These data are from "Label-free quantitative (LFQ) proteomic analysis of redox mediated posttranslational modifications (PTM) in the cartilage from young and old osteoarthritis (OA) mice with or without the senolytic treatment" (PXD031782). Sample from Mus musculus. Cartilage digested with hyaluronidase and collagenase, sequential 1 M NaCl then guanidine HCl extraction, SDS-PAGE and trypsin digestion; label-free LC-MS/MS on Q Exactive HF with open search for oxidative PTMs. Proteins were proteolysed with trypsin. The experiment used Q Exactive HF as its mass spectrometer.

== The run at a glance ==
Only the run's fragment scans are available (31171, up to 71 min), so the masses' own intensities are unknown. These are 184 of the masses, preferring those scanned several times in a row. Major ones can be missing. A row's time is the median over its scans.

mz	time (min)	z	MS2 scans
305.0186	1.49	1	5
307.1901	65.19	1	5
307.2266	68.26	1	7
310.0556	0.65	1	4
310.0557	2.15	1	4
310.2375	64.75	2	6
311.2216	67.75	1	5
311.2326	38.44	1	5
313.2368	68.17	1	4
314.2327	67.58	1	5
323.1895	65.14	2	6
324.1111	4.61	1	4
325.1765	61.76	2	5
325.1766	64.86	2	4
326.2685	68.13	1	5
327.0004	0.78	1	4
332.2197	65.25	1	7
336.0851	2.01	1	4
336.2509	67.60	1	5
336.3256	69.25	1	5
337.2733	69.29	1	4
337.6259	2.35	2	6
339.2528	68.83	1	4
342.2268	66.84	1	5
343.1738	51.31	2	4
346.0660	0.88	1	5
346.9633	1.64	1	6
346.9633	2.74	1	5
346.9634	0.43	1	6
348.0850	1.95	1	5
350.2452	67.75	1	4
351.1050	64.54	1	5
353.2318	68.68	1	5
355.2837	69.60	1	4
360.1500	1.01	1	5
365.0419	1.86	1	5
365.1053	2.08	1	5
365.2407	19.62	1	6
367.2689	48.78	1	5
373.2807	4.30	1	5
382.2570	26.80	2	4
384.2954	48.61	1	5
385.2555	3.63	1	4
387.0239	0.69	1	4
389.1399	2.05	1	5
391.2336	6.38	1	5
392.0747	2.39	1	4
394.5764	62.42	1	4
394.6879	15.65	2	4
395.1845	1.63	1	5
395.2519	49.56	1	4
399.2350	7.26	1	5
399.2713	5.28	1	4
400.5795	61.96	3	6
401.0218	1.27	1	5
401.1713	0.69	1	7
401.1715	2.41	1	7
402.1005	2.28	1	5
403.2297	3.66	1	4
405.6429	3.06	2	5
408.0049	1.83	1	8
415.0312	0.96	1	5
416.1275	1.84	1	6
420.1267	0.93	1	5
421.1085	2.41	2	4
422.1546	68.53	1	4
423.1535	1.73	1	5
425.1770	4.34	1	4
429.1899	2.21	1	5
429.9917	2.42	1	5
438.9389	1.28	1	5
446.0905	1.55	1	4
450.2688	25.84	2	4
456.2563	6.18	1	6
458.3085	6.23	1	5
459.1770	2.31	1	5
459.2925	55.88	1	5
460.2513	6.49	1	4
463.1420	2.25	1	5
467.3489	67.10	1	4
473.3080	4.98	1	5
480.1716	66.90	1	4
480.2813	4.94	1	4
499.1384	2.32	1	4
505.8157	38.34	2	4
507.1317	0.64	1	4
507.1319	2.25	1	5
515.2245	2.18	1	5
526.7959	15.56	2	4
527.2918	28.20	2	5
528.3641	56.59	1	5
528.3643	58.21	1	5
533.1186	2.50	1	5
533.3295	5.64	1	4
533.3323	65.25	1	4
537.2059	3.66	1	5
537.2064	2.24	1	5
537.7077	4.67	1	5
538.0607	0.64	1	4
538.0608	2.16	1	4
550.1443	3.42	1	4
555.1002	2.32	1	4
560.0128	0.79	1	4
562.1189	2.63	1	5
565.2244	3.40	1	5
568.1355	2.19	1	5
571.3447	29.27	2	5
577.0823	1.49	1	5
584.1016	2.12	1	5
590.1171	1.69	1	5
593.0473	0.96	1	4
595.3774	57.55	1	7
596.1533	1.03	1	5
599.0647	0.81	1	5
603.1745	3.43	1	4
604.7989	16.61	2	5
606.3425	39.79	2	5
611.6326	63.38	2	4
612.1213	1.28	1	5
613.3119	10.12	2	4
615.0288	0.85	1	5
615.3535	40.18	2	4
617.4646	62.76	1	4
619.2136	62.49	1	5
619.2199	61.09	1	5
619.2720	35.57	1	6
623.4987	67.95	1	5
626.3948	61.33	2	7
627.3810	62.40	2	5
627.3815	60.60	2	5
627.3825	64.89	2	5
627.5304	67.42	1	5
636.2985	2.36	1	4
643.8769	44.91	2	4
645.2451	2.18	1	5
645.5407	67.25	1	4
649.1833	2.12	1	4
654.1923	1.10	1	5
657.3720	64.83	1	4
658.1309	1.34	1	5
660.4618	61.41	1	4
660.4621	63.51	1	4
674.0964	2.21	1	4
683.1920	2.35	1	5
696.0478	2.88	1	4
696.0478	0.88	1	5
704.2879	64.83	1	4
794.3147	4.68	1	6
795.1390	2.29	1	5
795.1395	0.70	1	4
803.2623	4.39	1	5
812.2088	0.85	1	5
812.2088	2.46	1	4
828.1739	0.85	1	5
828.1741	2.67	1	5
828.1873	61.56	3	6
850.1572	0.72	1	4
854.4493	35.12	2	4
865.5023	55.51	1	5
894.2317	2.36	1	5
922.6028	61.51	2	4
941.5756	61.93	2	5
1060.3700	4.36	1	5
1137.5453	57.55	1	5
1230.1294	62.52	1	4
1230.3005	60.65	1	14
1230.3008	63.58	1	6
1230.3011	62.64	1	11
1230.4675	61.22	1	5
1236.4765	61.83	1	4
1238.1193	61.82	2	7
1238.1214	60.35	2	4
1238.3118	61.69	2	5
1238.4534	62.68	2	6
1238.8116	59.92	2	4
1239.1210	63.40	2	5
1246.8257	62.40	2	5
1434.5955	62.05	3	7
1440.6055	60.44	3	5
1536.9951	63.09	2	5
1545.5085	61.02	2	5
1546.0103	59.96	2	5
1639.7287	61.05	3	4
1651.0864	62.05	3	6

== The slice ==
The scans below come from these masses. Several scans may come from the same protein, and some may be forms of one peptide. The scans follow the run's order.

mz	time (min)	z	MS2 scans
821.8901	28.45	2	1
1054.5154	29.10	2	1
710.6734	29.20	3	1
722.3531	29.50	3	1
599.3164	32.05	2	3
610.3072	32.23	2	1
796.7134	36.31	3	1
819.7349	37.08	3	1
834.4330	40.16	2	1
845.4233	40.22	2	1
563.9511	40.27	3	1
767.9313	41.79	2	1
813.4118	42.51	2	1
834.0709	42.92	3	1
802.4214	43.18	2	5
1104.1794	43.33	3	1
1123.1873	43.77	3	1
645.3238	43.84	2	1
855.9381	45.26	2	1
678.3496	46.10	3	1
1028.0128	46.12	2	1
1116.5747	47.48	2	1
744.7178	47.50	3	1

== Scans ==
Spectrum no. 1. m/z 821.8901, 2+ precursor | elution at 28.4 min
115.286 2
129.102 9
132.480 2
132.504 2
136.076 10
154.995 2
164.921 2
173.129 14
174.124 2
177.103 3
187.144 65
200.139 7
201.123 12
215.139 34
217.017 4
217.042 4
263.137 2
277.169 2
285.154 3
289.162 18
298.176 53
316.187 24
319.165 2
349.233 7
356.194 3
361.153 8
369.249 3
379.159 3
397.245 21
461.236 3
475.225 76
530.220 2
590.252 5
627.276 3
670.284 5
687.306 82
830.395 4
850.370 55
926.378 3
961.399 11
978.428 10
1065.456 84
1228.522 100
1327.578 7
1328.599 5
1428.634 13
Peak labels:
- y3 +GGR, 289.16
- y5 +GE, 475.23
- y6 +D, 590.25
- y7 +P, 687.31
- y8 +Y, 850.37
- y9 +Q, 978.43
- y10 +S, 1065.46
- y11 +Y, 1228.52
- y13 +TV, 1428.63
- b2 +TI, 215.14
- b3 +T, 316.19
- y7-NH3, 670.28
- y9-NH3, 961.40
- b3-H2O, 298.18
- b4-H2O, 397.25
- a2, 187.14
- internal-TV-CO, 173.13
- internal-TV, 201.12
- internal-VY, 263.14
- internal-YSQ-H2O, 361.15
- internal-YSQ, 379.16
- Y immonium, 136.08
Leading candidate: TITVYSQYPDGEGGR (prob. 99%)

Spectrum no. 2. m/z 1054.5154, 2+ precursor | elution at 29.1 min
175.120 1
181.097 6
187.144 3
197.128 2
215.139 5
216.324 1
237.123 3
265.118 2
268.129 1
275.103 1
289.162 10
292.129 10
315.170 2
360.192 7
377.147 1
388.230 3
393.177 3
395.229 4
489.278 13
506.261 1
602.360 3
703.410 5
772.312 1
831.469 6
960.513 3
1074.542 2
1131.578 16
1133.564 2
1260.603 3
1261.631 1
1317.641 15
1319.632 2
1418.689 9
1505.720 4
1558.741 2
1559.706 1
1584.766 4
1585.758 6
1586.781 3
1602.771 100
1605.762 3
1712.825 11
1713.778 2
Peak labels:
- y1 +R, 175.12
- y3 +GG, 289.16
- y4 +V, 388.23
- y5 +T, 489.28
- y6 +I, 602.36
- y7 +T, 703.41
- y8 +Q, 831.47
- y9 +E, 960.51
- y11 +GN, 1131.58
- y13 +GE, 1317.64
- y14 +T, 1418.69
- y15 +S, 1505.72
- y16 +P, 1602.77
- b2 +IT, 215.14
- b4 +YQ, 506.26
- y16-H2O, 1584.77
- y16-NH3, 1585.76
- y17-H2O, 1712.83
- b2-H2O, 197.13
- b3-H2O, 360.19
- a2, 187.14
- internal-TY-CO, 237.12
- internal-TY, 265.12
- internal-YQ, 292.13
- internal-TYQ, 393.18
Leading candidate: ITYQPSTGEGNEQTITVGGR (prob. 99%)

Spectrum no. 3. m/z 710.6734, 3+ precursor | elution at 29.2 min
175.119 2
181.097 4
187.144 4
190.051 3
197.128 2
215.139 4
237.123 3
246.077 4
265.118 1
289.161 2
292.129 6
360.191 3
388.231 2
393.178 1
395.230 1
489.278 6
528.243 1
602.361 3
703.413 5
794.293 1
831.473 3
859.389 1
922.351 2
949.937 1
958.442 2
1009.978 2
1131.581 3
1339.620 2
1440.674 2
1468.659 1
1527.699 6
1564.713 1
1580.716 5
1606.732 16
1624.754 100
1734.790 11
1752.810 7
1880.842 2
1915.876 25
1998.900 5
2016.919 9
Compared with scan 2, this peptide measures about 21.98 Da heavier. Shared peaks include scan 2's y1, y3, y4, y5, y6, y7, y8 and y11. Shifted by that mass: that scan's y13 to 1339.62, y14 to 1440.67, y15 to 1527.70, y16 to 1624.75.
Peak labels:
- y1 +R, 175.12
- y3 +GG, 289.16
- y4 +V, 388.23
- y5 +T, 489.28
- y6 +I, 602.36
- y7 +T, 703.41
- y8 +Q, 831.47
- y11 +GNE, 1131.58
- y13 +GE[Cation:Na], 1339.62
- y14 +T, 1440.67
- y15 +S, 1527.70
- y16 +P, 1624.75
- y17 +Q, 1752.81
- y18 +Y, 1915.88
- y18^2, 958.44
- y19 +T, 2016.92
- b2 +IT, 215.14
- y16-H2O, 1606.73
- y17-H2O, 1734.79
- y19-H2O, 1998.90
- b2-H2O, 197.13
- b3-H2O, 360.19
- a2, 187.14
- internal-TY-CO, 237.12
- internal-TY, 265.12
- internal-YQ, 292.13
- internal-TYQ, 393.18
Leading candidate: ITYQPSTGEGNEQTITVGGR plus a sodium ion in place of a proton (+21.982 Da), site not determined (prob. 90%)

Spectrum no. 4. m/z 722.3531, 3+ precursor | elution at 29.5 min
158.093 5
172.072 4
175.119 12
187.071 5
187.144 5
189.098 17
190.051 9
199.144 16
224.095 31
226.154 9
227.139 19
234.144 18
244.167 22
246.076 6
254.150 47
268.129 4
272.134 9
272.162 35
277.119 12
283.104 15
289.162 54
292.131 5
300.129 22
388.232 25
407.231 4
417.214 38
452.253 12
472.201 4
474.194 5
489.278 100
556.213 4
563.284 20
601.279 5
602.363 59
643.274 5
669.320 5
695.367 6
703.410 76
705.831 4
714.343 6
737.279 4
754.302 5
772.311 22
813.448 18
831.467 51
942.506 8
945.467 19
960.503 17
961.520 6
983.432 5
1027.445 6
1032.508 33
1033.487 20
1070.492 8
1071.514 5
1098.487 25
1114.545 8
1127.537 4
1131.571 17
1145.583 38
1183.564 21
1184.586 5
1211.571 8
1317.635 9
Relative to scan 2, this peptide measures about 57.02 Da heavier. Shared peaks include scan 2's y4, y5, y6, y7, y8, y9, y11 and y13. Shifted by that mass: scan 2's b2 to 272.16, b4 to 563.28.
Peak labels:
- y1 +R, 175.12
- y3 +GG, 289.16
- y4 +V, 388.23
- y5 +T, 489.28
- y6 +I, 602.36
- y7 +T, 703.41
- y8 +Q, 831.47
- y9 +E, 960.50
- y11 +GN, 1131.57
- y13 +GE, 1317.64
- b2 +[Carbamidomethyl]-IT, 272.16
- b4 +YQ, 563.28
- y1-NH3, 158.09
- y3-NH3, 272.13
- y9-H2O, 942.51
- y11-NH3, 1114.55
- b2-H2O, 254.15
- b3-H2O, 417.21
- a2, 244.17
- a3, 407.23
- internal-GN, 172.07
- internal-GE, 187.07
- internal-YQ, 292.13
- internal-PSTGE, 472.20
Leading candidate: [Carbamidomethyl]-ITYQPSTGEGNEQTITVGGR (prob. 75%)

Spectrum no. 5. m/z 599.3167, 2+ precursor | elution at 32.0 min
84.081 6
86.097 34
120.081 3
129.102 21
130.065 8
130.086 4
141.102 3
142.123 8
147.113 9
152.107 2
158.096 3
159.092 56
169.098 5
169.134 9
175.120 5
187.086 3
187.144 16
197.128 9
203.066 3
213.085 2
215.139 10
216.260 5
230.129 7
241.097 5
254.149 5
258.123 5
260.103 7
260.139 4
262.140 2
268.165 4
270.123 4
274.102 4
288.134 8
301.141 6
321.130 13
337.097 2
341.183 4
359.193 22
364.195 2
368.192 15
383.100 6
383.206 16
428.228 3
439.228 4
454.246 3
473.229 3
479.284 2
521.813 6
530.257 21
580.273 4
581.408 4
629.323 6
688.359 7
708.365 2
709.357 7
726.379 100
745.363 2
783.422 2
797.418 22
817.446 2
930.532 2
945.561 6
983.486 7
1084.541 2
Peak labels:
- y1 +K, 147.11
- y2 +D, 262.14
- y3 +P, 359.19
- y5 +GN, 530.26
- y6 +V, 629.32
- y7 +P, 726.38
- y8 +A, 797.42
- y9 +W, 983.49
- y10 +T, 1084.54
- b2 +IT, 215.14
- y1-H2O, 129.10
- y1-NH3, 130.09
- y3-H2O, 341.18
- y7-H2O, 708.37
- y7-NH3, 709.36
- b2-H2O, 197.13
- b3-H2O, 383.21
- b4-H2O, 454.25
- a2, 187.14
- internal-AP-CO, 141.10
- internal-AP, 169.10
- internal-PD, 213.09
- internal-WA-CO, 230.13
- internal-PVG, 254.15
- internal-WA, 258.12
- internal-TW-CO, 260.14
- internal-APV, 268.17
- internal-TW-H2O, 270.12
- internal-TW, 288.13
- internal-PVGN, 368.19
- internal-PVGNPD, 580.27
- K-NH3 immonium, 84.08
- L/I immonium, 86.10
- W immonium, 159.09
Leading candidate: ITWAPVGNPDK (prob. 99%)

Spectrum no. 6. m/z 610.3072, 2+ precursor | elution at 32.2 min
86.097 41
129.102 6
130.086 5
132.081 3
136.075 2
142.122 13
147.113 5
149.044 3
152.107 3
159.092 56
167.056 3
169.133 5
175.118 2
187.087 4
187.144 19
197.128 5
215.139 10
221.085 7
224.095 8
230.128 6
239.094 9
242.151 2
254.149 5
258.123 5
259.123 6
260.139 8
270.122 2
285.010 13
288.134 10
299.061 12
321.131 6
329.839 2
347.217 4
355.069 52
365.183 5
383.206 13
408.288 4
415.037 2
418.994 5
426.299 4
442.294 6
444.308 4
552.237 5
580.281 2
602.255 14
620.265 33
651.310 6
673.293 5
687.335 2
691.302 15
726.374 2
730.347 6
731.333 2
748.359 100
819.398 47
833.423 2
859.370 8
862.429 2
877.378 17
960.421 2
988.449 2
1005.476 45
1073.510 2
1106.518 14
Against scan 5, the neutral mass is about 21.98 Da heavier. Recurring here: scan 5's b2 and y1. Shifted by that mass: scan 5's y5 to 552.24, y6 to 651.31, y7 to 748.36, y8 to 819.40, y9 to 1005.48.
Peak labels:
- y1 +K, 147.11
- y5, 552.24
- y6 +V, 651.31
- y7 +P, 748.36
- y8 +A, 819.40
- y9 +W, 1005.48
- y10 +T, 1106.52
- b2 +IT, 215.14
- b10, 1073.51
- y1-H2O, 129.10
- y1-NH3, 130.09
- y7-H2O, 730.35
- y7-NH3, 731.33
- y9-NH3, 988.45
- b2-H2O, 197.13
- b3-H2O, 383.21
- a2, 187.14
- internal-WA-CO, 230.13
- internal-PVG, 254.15
- internal-WA, 258.12
- internal-TW-CO, 260.14
- internal-TW-H2O, 270.12
- internal-TW, 288.13
- internal-PVGNPD[Cation:Na], 602.26
- L/I immonium, 86.10
- W immonium, 159.09
Leading candidate: ITWAPVGNPDK with a sodium ion in place of a proton (+21.982 Da) (unlocalised) (prob. 90%)

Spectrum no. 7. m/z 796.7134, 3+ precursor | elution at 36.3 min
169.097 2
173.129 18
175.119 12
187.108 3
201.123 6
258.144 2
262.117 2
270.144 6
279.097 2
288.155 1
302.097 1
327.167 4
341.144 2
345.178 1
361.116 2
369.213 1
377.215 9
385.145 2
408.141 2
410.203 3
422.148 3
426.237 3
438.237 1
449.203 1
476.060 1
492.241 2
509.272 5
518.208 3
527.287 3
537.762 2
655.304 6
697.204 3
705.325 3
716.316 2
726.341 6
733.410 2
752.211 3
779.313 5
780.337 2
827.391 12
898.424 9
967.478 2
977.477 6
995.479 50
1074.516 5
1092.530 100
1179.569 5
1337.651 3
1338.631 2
Peak labels:
- y1 +R, 175.12
- y3 +TT, 377.22
- y4 +D, 492.24
- y5 +Y, 655.30
- y6 +A, 726.34
- y7 +T, 827.39
- y8 +A, 898.42
- y9 +P, 995.48
- y10 +P, 1092.53
- y11 +S, 1179.57
- b2 +TV, 201.12
- b3 +S, 288.16
- y9-H2O, 977.48
- y10-H2O, 1074.52
- y10-H2O^2, 537.76
- b3-H2O, 270.14
- b4-H2O, 369.21
- b6-H2O, 527.29
- a2, 173.13
- internal-PA, 169.10
- internal-VS, 187.11
- internal-VSA, 258.14
- internal-YD, 279.10
- internal-DEG, 302.10
- internal-SVSA, 345.18
- internal-YDE, 408.14
- internal-PPATA, 438.24
- internal-AVYD, 449.20
Leading candidate: TVSVSAVYDEGTSPPATAYDTTR (prob. 99%)

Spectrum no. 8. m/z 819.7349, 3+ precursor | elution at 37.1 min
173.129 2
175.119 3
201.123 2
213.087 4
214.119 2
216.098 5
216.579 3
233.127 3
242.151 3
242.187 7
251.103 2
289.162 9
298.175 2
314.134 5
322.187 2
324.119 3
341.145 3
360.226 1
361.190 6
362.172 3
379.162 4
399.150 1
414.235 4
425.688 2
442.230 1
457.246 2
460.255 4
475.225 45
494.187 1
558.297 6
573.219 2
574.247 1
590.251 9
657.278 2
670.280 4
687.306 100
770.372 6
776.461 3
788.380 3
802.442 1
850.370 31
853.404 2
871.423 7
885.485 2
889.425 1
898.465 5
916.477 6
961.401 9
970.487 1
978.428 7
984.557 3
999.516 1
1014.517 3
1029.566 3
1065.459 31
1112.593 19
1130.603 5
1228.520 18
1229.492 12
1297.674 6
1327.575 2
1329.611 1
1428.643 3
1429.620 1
Compared with scan 1, this peptide measures about 814.42 Da heavier. The peaks in common include scan 1's y5, y6, y7, y8, y9, y10, y11 and y13. Shifted by that mass: scan 1's b2 to 1029.57 (b9 here), b3 to 1130.60 (b10 here).
Peak labels:
- y1 +R, 175.12
- y3 +GG, 289.16
- y5 +GE, 475.23
- y6 +D, 590.25
- y7 +P, 687.31
- y8 +Y, 850.37
- y8^2, 425.69
- y9 +Q, 978.43
- y10 +S, 1065.46
- y11 +Y, 1228.52
- y13 +TV, 1428.64
- b2 +LK, 242.19
- b8, 916.48
- b9 +I, 1029.57
- b10 +T, 1130.60
- y7-NH3, 670.28
- y9-NH3, 961.40
- b8-H2O, 898.47
- b10-H2O, 1112.59
- internal-TV-CO, 173.13
- internal-TV, 201.12
- internal-PD, 213.09
- internal-SQ, 216.10
- internal-YS, 251.10
- internal-PDT, 314.13
- internal-TPY, 362.17
- internal-YSQ, 379.16
- internal-PDGE, 399.15
- internal-KPDT, 442.23
- internal-PDTPY, 574.25
Leading candidate: LKPDTPYTITVYSQYPDGEGGR (prob. 99%)

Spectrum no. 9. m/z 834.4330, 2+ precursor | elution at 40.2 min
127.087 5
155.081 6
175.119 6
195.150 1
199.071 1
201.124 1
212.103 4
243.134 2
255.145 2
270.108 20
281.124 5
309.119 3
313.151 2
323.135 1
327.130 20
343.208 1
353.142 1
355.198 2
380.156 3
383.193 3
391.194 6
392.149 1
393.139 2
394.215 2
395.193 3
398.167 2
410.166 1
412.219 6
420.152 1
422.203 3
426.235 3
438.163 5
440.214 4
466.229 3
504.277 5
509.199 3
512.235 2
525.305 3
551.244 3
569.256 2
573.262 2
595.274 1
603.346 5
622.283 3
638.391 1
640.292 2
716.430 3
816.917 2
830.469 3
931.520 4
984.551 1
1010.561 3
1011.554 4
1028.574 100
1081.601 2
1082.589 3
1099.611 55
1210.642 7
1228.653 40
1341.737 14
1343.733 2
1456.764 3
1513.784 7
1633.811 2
Peak labels:
- y1 +R, 175.12
- y3 +SE, 391.19
- y4 +I, 504.28
- y5 +V, 603.35
- y6 +L, 716.43
- y7 +N, 830.47
- y8 +T, 931.52
- y9 +P, 1028.57
- y10 +A, 1099.61
- y11 +E, 1228.65
- y12 +L, 1341.74
- y13 +D, 1456.76
- y14 +G, 1513.78
- b2 +GP, 155.08
- b3 +G, 212.10
- b4 +D, 327.13
- b5 +L, 440.21
- b6 +E, 569.26
- b7 +A, 640.29
- y9-H2O, 1010.56
- y9-NH3, 1011.55
- y10-H2O, 1081.60
- y10-NH3, 1082.59
- y11-H2O, 1210.64
- b4-H2O, 309.12
- b5-H2O, 422.20
- b6-H2O, 551.24
- b7-H2O, 622.28
- a2, 127.09
- a5, 412.22
- internal-IS, 201.12
- internal-LE, 243.13
- internal-PGD, 270.11
- internal-PTN, 313.15
- internal-PGDL, 383.19
- internal-PTNL, 426.24
- internal-PGDLE, 512.24
- internal-PTNLV, 525.31
- internal-PTNLVI, 638.39
Leading candidate: GPGDLEAPTNLVISER (prob. 99%)

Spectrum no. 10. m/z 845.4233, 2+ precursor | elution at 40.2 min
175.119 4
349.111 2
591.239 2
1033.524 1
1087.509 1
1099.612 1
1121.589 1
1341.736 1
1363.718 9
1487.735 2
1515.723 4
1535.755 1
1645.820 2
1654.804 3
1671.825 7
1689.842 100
Peak labels:
- y1 +R, 175.12
- y10, 1099.61
- y12 +LE[Cation:Na], 1363.72
- y14 +GD, 1535.76
- b6, 591.24
- b11, 1087.51
- b15, 1515.72
- a15, 1487.74
- parent, 1689.84
Leading candidate: GPGDLEAPTNLVISER plus a sodium ion in place of a proton (+21.982 Da), site not determined (prob. 40%)

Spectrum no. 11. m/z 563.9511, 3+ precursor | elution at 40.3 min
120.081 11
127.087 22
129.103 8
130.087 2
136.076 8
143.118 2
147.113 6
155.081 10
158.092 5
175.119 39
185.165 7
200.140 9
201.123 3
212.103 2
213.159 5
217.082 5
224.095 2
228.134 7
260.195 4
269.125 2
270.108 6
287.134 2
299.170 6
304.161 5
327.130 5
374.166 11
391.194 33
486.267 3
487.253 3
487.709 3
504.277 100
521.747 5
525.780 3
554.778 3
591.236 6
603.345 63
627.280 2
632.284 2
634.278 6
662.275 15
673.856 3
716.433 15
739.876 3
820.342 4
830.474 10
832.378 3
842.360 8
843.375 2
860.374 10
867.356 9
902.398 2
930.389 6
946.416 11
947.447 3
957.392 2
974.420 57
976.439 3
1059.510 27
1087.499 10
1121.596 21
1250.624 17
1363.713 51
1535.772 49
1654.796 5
Relative to scan 9, the neutral mass is about 21.98 Da heavier. Shared peaks include scan 9's b3, b4, y1, y3, y4, y5, y6 and y7. Shifted by that mass: that scan's b6 to 591.24, b7 to 662.28, y11 to 1250.62, y12 to 1363.71, y14 to 1535.77.
Peak labels:
- y1 +R, 175.12
- y2 +E, 304.16
- y3 +S, 391.19
- y4 +I, 504.28
- y5 +V, 603.35
- y6 +L, 716.43
- y7 +N, 830.47
- y11, 1250.62
- y12 +L, 1363.71
- y13^2 +D, 739.88
- y14 +G, 1535.77
- b2 +GP, 155.08
- b3 +G, 212.10
- b4 +D, 327.13
- b6 +LE[Cation:Na], 591.24
- b7 +A, 662.28
- b9 +PT, 860.37
- b10 +N, 974.42
- b11 +L, 1087.50
- y1-NH3, 158.09
- y2-NH3, 287.13
- y3-NH3, 374.17
- y4-H2O, 486.27
- y4-NH3, 487.25
- y12-NH3^2, 673.86
- b9-H2O, 842.36
- b10-NH3, 957.39
- a2, 127.09
- a7, 634.28
- a9, 832.38
- a10, 946.42
- a11, 1059.51
- internal-LV-CO, 185.17
- internal-NL-CO, 200.14
- internal-IS, 201.12
- internal-LV, 213.16
- internal-SE, 217.08
- internal-NL, 228.13
- internal-PGD, 270.11
Leading candidate: GPGDLEAPTNLVISER plus a sodium ion in place of a proton (+21.982 Da), site not determined (prob. 90%)

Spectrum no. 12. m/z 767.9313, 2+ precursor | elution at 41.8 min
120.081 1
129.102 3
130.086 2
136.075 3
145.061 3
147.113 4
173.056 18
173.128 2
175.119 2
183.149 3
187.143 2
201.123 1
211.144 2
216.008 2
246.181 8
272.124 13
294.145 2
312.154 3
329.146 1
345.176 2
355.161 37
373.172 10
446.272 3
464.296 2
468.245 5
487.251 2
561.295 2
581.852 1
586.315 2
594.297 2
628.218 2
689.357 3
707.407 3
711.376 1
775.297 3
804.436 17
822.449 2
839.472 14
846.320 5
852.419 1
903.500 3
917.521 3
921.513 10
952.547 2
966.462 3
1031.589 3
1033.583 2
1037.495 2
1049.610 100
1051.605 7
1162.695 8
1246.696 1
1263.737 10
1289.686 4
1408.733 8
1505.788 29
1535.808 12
Peak labels:
- y1 +K, 147.11
- y2 +V, 246.18
- y5 +PQD, 586.32
- y7 +PR, 839.47
- y9 +PL, 1049.61
- y10 +L, 1162.70
- y10^2, 581.85
- y11 +T, 1263.74
- b1 +[Carbamyl]-E, 173.06
- b2 +V, 272.12
- b3 +T, 373.17
- b11, 1289.69
- y1-H2O, 129.10
- y1-NH3, 130.09
- y7-NH3, 822.45
- b3-H2O, 355.16
- b4-H2O, 468.25
- a1, 145.06
- a3, 345.18
- internal-VT-CO, 173.13
- internal-LP-CO, 183.15
- internal-VT, 201.12
- internal-LP, 211.14
- internal-PLPR, 464.30
- internal-PRPQD, 594.30
Leading candidate: [Carbamyl]-EVTLPLPRPQDVK (prob. 90%)

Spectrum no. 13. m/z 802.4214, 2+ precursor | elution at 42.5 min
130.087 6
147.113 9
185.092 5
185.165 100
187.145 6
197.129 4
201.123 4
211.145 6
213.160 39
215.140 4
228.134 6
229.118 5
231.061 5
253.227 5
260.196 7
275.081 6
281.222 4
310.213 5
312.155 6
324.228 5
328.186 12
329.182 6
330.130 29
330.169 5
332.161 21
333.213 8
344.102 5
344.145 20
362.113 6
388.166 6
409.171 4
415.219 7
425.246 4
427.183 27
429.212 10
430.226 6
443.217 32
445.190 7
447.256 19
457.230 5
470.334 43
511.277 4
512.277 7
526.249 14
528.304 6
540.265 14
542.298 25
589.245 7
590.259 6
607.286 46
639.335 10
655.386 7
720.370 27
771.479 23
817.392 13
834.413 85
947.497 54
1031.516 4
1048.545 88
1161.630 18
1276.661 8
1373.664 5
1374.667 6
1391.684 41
Peak labels:
- y1 +K, 147.11
- y3 +SV, 333.21
- y4 +N, 447.26
- y5 +C[Carbamidomethyl], 607.29
- y6 +L, 720.37
- y7 +N, 834.41
- y8 +I, 947.50
- y9 +T, 1048.55
- y10 +L, 1161.63
- y11 +D, 1276.66
- y12 +D, 1391.68
- b2 +IV, 213.16
- b3 +D, 328.19
- b4 +D, 443.22
- y1-NH3, 130.09
- y4-NH3, 430.23
- y5-NH3, 590.26
- y7-NH3, 817.39
- y9-NH3, 1031.52
- y12-H2O, 1373.66
- y12-NH3, 1374.67
- b6-H2O, 639.34
- a2, 185.17
- a4, 415.22
- internal-LT-CO, 187.15
- internal-LT-H2O, 197.13
- internal-DL-CO, 201.12
- internal-LT, 215.14
- internal-IN, 228.13
- internal-DL, 229.12
- internal-DD, 231.06
- internal-C[Carbamidomethyl]N, 275.08
- internal-DLT-H2O, 312.16
- internal-TIN, 329.18
- internal-VDD, 330.13
- internal-DLT, 330.17
- internal-C[Carbamidomethyl]NS-H2O, 344.10
- internal-DDL, 344.15
- internal-C[Carbamidomethyl]NS, 362.11
- internal-NLC[Carbamidomethyl], 388.17
- internal-DDLT, 445.19
Leading candidate: IVDDLTINLC[Carbamidomethyl]NSVK (prob. 99%)

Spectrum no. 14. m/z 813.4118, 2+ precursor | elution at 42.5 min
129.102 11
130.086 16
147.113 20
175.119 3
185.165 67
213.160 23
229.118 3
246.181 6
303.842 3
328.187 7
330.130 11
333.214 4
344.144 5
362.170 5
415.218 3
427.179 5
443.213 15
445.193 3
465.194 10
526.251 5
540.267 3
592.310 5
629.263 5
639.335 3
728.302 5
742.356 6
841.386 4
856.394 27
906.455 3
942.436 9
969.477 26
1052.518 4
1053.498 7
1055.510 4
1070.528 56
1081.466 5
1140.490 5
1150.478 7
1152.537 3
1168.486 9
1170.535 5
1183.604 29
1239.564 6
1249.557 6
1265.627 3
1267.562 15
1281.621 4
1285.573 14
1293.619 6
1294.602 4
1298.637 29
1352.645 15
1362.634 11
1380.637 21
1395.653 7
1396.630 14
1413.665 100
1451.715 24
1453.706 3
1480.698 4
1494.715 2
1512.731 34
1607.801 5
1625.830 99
Peak labels: none
Leading candidate: unknown

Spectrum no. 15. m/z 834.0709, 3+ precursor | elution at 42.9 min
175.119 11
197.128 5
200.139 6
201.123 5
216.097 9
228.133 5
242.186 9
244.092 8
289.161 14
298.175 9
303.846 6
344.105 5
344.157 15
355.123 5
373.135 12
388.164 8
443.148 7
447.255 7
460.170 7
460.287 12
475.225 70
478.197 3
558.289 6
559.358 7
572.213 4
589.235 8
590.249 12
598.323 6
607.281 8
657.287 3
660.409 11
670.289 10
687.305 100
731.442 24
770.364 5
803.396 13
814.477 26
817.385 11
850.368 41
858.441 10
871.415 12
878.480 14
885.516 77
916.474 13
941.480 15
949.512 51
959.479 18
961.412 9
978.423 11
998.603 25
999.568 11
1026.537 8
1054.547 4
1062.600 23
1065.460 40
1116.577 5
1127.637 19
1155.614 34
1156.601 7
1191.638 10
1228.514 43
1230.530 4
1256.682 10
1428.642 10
Compared with scan 8, the neutral mass is about 43.01 Da heavier. Recurring here: that scan's y5, y6, y7, y8, y9, y10, y11 and y13. Shifted by that mass: scan 8's b8 to 959.48.
Peak labels:
- y1 +R, 175.12
- y3 +GG, 289.16
- y5 +GE, 475.23
- y6 +D, 590.25
- y7 +P, 687.31
- y7^2, 344.16
- y8 +Y, 850.37
- y9 +Q, 978.42
- y10 +S, 1065.46
- y11 +Y, 1228.51
- y13 +TV, 1428.64
- b5, 598.32
- b7 +PY, 858.44
- b8 +T, 959.48
- y7-NH3, 670.29
- y9-NH3, 961.41
- b8-H2O, 941.48
- b9-H2O, 1054.55
- b10-H2O, 1155.61
- b10-NH3, 1156.60
- internal-TV, 201.12
- internal-SQ, 216.10
- internal-GEG, 244.09
Leading candidate: [Carbamyl]-LKPDTPYTITVYSQYPDGEGGR (prob. 65%)

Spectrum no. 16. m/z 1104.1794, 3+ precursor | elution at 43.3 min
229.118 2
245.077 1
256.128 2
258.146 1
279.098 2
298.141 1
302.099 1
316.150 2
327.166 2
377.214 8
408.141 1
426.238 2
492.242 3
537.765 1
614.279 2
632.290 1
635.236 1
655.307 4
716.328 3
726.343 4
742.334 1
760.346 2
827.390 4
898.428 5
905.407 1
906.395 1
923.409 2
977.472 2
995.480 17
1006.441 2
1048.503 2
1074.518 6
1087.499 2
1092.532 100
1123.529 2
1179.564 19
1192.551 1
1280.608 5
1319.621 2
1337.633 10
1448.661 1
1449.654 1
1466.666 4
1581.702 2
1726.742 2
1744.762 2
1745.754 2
Against scan 7, the neutral mass is about 922.40 Da heavier. Recurring here: scan 7's y4, y5, y6, y7, y8, y9, y10 and y11. Moved by the same mass: scan 7's b2 to 1123.53 (b10 here).
Peak labels:
- y3 +TTR, 377.21
- y4 +D, 492.24
- y5 +Y, 655.31
- y6 +A, 726.34
- y7 +T, 827.39
- y8 +A, 898.43
- y9 +P, 995.48
- y10 +P, 1092.53
- y11 +S, 1179.56
- y12 +T, 1280.61
- y13 +G, 1337.63
- y14 +E, 1466.67
- y15 +D, 1581.70
- y16 +Y, 1744.76
- b2 +DL, 229.12
- b3 +S, 316.15
- b6 +SQT, 632.29
- b7 +Q, 760.35
- b8 +Y, 923.41
- b10 +TV, 1123.53
- y9-H2O, 977.47
- y10-H2O, 1074.52
- y10-H2O^2, 537.77
- y13-H2O, 1319.62
- y14-H2O, 1448.66
- y14-NH3, 1449.65
- y16-H2O, 1726.74
- b3-H2O, 298.14
- b6-H2O, 614.28
- b7-H2O, 742.33
- b8-H2O, 905.41
- b9-H2O, 1006.44
- b11-H2O, 1192.55
- internal-DE, 245.08
- internal-VSA, 258.15
- internal-YD, 279.10
- internal-DEG, 302.10
- internal-YDE, 408.14
- y16 M+1, 1745.75
Leading candidate: DLSSQTQYTVSVSAVYDEGTSPPATAYDTTR (prob. 99%)

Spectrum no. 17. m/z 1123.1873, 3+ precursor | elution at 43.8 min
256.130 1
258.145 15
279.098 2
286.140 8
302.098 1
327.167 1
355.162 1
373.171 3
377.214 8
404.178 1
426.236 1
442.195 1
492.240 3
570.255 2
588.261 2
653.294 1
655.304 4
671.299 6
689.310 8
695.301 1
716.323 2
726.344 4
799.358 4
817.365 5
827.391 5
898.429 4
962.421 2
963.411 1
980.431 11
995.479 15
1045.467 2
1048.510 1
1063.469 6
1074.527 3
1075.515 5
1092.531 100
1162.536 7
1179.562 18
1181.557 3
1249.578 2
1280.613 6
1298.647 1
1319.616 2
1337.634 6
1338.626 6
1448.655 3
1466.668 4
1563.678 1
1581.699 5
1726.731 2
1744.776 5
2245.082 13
Compared with scan 16, the neutral mass is about 57.02 Da heavier. Recurring here: that scan's y9, y10, y11, y12, y13, y14, y15 and y16. Moved by the same mass: that scan's b2 to 286.14, b3 to 373.17, b6 to 689.31, b7 to 817.37, b8 to 980.43.
Peak labels:
- y3 +TTR, 377.21
- y4 +D, 492.24
- y5 +Y, 655.30
- y6 +A, 726.34
- y7 +T, 827.39
- y8 +A, 898.43
- y9 +P, 995.48
- y10 +P, 1092.53
- y11 +S, 1179.56
- y12 +T, 1280.61
- y13 +G, 1337.63
- y14 +E, 1466.67
- y15 +D, 1581.70
- y16 +Y, 1744.78
- b2 +[Carbamidomethyl]-DL, 286.14
- b3 +S, 373.17
- b5 +SQ, 588.26
- b6 +T, 689.31
- b7 +Q, 817.37
- b8 +Y, 980.43
- y10-H2O, 1074.53
- y10-NH3, 1075.52
- y13-H2O, 1319.62
- y14-H2O, 1448.66
- y15-H2O, 1563.68
- b3-H2O, 355.16
- b4-H2O, 442.20
- b5-H2O, 570.26
- b6-H2O, 671.30
- b7-H2O, 799.36
- b8-H2O, 962.42
- b8-NH3, 963.41
- b9-H2O, 1063.47
- b10-H2O, 1162.54
- b11-H2O, 1249.58
- a2, 258.15
- internal-YD, 279.10
- internal-DEG, 302.10
- internal-SSQT, 404.18
- y13 M+1, 1338.63
Leading candidate: [Carbamidomethyl]-DLSSQTQYTVSVSAVYDEGTSPPATAYDTTR (prob. 70%)

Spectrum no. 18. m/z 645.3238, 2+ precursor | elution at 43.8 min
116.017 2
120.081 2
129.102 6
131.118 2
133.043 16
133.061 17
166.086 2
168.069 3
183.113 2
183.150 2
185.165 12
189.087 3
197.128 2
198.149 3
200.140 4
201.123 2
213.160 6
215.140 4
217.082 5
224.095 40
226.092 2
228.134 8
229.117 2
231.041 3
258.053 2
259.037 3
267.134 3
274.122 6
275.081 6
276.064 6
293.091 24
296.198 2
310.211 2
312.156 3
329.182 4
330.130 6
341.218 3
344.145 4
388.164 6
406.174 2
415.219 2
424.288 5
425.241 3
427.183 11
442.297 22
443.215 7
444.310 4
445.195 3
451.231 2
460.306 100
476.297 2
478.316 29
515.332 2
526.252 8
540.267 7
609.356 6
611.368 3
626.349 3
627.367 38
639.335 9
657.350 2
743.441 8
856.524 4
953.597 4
Against scan 13, the neutral mass is about 314.20 Da lighter. Shared peaks include scan 13's b2 and b4. Moved by the same mass: that scan's y4 to 133.06 (y1 here), y5 to 293.09 (y2 here), y6 to 406.17 (y3 here).
Peak labels:
- y1 +N, 133.06
- y2 +C[Carbamidomethyl], 293.09
- y3 +L, 406.17
- b2 +IV, 213.16
- b4 +DD, 443.22
- b6 +LT, 657.35
- y2-H2O, 275.08
- y2-NH3, 276.06
- y3-H2O, 388.16
- b6-H2O, 639.34
- a2, 185.17
- a4, 415.22
- C(cam) immonium, 133.04
Leading candidate: IVDDLTINLC[Carbamidomethyl]N (prob. 99%)

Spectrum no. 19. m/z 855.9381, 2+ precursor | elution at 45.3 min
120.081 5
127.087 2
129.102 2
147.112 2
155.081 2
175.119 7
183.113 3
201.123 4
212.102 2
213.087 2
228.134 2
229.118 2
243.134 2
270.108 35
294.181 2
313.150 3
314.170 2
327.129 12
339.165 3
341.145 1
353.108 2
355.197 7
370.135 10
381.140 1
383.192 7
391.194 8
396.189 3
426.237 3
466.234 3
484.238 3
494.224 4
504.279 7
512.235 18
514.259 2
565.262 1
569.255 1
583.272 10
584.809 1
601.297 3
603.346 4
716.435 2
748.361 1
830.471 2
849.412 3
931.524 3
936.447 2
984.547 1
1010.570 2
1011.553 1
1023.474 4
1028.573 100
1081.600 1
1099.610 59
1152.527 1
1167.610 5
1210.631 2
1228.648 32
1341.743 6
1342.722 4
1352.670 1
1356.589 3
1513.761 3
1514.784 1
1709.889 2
Peak labels: none
Leading candidate: not identified

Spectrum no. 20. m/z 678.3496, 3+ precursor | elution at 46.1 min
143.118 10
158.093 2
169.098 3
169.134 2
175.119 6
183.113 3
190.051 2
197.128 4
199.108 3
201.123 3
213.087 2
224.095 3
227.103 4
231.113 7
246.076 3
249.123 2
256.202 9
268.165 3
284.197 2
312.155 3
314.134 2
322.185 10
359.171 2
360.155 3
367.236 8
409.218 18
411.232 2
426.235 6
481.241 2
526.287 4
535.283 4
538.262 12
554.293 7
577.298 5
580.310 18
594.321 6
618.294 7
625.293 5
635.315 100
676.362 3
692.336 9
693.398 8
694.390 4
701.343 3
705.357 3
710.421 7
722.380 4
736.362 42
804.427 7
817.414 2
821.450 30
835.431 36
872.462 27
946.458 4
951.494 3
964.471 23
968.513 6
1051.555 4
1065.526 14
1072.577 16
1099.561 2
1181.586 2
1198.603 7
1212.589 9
Peak labels:
- y1 +R, 175.12
- y2 +F, 322.19
- y3 +S, 409.22
- y4 +E, 538.26
- y5 +P, 635.32
- y6 +T, 736.36
- y7 +V, 835.43
- y8 +E, 964.47
- y9 +T, 1065.53
- y10 +F, 1212.59
- b2 +VP, 197.13
- b3 +A, 268.17
- b6 +PTN, 580.31
- b7 +L, 693.40
- b8 +Q, 821.45
- b9 +F, 968.51
- b11 +TE, 1198.60
- y1-NH3, 158.09
- y5-NH3, 618.29
- y7-H2O, 817.41
- y8-H2O, 946.46
- b7-NH3, 676.36
- b8-NH3, 804.43
- b9-NH3, 951.49
- b10-H2O, 1051.56
- b11-NH3, 1181.59
- a2, 169.13
- internal-PA, 169.10
- internal-VT-H2O, 183.11
- internal-PT, 199.11
- internal-VT, 201.12
- internal-PE, 227.10
- internal-FT-H2O, 231.11
- internal-FT, 249.12
- internal-PES, 314.13
- internal-PTNL, 426.24
- internal-PAPTN, 481.24
- internal-PTNLQ, 554.29
- internal-PAPTNL, 594.32
Leading candidate: VPAPTNLQFTEVTPESFR (prob. 99%)

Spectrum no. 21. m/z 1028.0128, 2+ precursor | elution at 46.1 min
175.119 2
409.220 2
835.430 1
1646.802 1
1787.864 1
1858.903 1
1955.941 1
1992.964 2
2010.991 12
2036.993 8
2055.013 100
Peak labels:
- y1 +R, 175.12
- y3 +SF, 409.22
- y7, 835.43
- y15, 1787.86
- y16 +A, 1858.90
- y17 +P, 1955.94
- b15, 1646.80
- parent, 2055.01
Leading candidate: VPAPTNLQFTEVTPESFR, carrying a sodium ion in place of a proton (+21.982 Da) at an undetermined site (prob. 40%)

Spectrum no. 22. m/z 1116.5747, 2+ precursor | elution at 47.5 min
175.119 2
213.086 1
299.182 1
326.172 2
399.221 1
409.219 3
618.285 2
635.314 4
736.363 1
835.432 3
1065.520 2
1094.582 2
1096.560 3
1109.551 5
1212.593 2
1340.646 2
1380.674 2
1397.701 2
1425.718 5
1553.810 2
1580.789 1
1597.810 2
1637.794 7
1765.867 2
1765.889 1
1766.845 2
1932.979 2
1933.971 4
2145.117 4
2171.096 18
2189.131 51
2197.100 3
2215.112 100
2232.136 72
Peak labels:
- y1 +R, 175.12
- y3 +SF, 409.22
- y5 +PE, 635.31
- y6 +T, 736.36
- y7 +V, 835.43
- y9 +TE, 1065.52
- y10 +F, 1212.59
- y11 +Q, 1340.65
- y15, 1765.87
- y17 +PA, 1933.97
- b2 +[Carbamyl]-RV, 299.18
- b12, 1397.70
- y5-NH3, 618.29
- b12-NH3, 1380.67
- b14-NH3, 1580.79
- parent, 2232.14
Leading candidate: [Carbamyl]-RVPAPTNLQFTEVTPESFR (prob. 40%)

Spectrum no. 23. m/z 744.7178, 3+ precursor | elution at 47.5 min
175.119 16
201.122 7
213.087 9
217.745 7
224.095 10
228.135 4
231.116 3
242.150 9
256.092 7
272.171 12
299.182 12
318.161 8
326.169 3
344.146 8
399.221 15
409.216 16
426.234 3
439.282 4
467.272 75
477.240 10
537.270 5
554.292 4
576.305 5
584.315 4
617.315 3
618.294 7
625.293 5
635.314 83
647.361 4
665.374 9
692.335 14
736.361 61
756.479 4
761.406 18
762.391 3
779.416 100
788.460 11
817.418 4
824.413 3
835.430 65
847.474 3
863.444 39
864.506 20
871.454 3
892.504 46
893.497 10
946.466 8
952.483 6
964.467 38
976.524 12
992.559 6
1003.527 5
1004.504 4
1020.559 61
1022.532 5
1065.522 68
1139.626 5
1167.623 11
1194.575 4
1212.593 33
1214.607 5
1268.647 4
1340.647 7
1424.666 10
Compared with scan 20, the neutral mass is about 199.10 Da heavier. Recurring here: scan 20's y1, y3, y5, y6, y7, y8, y9 and y10. Shifted by that mass: that scan's b3 to 467.27 (b4 here), b6 to 779.42 (b7 here), b7 to 892.50 (b8 here), b8 to 1020.56 (b9 here), b9 to 1167.62 (b10 here).
Peak labels:
- y1 +R, 175.12
- y3 +SF, 409.22
- y5 +PE, 635.31
- y5^2, 318.16
- y6 +T, 736.36
- y7 +V, 835.43
- y8 +E, 964.47
- y9 +T, 1065.52
- y10 +F, 1212.59
- y11 +Q, 1340.65
- b2 +[Carbamyl]-RV, 299.18
- b4 +PA, 467.27
- b6 +PT, 665.37
- b7 +N, 779.42
- b8 +L, 892.50
- b9 +Q, 1020.56
- b10 +F, 1167.62
- b10^2, 584.32
- y5-NH3, 618.29
- y7-H2O, 817.42
- y8-H2O, 946.47
- y10-H2O, 1194.58
- b6-H2O, 647.36
- b7-H2O, 761.41
- b7-NH3, 762.39
- b9-NH3, 1003.53
- a8, 864.51
- a9, 992.56
- a10, 1139.63
- internal-VT, 201.12
- internal-NL, 228.14
- internal-LQ, 242.15
- internal-PTNL, 426.23
- internal-PTNLQ, 554.29
Leading candidate: [Carbamyl]-RVPAPTNLQFTEVTPESFR (prob. 85%)

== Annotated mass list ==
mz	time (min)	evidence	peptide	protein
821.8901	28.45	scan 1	TITVYSQYPDGEGGR	Col12a1
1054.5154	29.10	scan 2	ITYQPSTGEGNEQTITVGGR	Col12a1
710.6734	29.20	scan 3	ITYQPSTGEGNEQTITVGGR with a sodium ion in place of a proton (+21.982 Da) (unlocalised)	Col12a1
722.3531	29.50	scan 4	[Carbamidomethyl]-ITYQPSTGEGNEQTITVGGR (uncertain)	Col12a1, if the peptide is right
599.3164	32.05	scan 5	ITWAPVGNPDK	Col12a1
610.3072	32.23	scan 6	ITWAPVGNPDK with a sodium ion in place of a proton (+21.982 Da) (unlocalised)	Col12a1
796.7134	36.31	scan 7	TVSVSAVYDEGTSPPATAYDTTR	Col12a1
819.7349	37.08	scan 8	LKPDTPYTITVYSQYPDGEGGR	Col12a1
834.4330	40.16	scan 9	GPGDLEAPTNLVISER	Col12a1
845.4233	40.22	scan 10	GPGDLEAPTNLVISER plus a sodium ion in place of a proton (+21.982 Da), site not determined (only a guess)	Col12a1, if the peptide is right
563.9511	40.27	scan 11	GPGDLEAPTNLVISER plus a sodium ion in place of a proton (+21.982 Da), site not determined	Col12a1
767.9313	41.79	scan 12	[Carbamyl]-EVTLPLPRPQDVK	Col12a1
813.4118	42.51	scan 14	unassigned	-
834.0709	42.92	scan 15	[Carbamyl]-LKPDTPYTITVYSQYPDGEGGR (uncertain)	Col12a1, if the peptide is right
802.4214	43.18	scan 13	IVDDLTINLC[Carbamidomethyl]NSVK	Col12a1
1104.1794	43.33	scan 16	DLSSQTQYTVSVSAVYDEGTSPPATAYDTTR	Col12a1
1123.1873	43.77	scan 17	[Carbamidomethyl]-DLSSQTQYTVSVSAVYDEGTSPPATAYDTTR (uncertain)	Col12a1, if the peptide is right
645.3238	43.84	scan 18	IVDDLTINLC[Carbamidomethyl]N	Col12a1
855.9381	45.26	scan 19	unassigned	-
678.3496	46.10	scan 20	VPAPTNLQFTEVTPESFR	Col12a1
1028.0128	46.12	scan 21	VPAPTNLQFTEVTPESFR, carrying a sodium ion in place of a proton (+21.982 Da) at an undetermined site (only a guess)	Col12a1, if the peptide is right
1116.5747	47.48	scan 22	[Carbamyl]-RVPAPTNLQFTEVTPESFR (only a guess)	Col12a1, if the peptide is right
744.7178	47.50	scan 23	[Carbamyl]-RVPAPTNLQFTEVTPESFR	Col12a1

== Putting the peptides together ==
- Scans 1, 2, 3, 5, 6, 7, 8, 9, 11, 12, 13, 16, 18, 20 and 23: 12 peptides of Collagen alpha-1(XII) chain (Col12a1, Q60847). These scans cover residues 1367-1396, 1561-1573, 1623-1672, 1687-1697, 1787-1806 and 1815-1836 of its 3120 residues. Scans 4, 10, 15, 17, 21 and 22 may belong here too.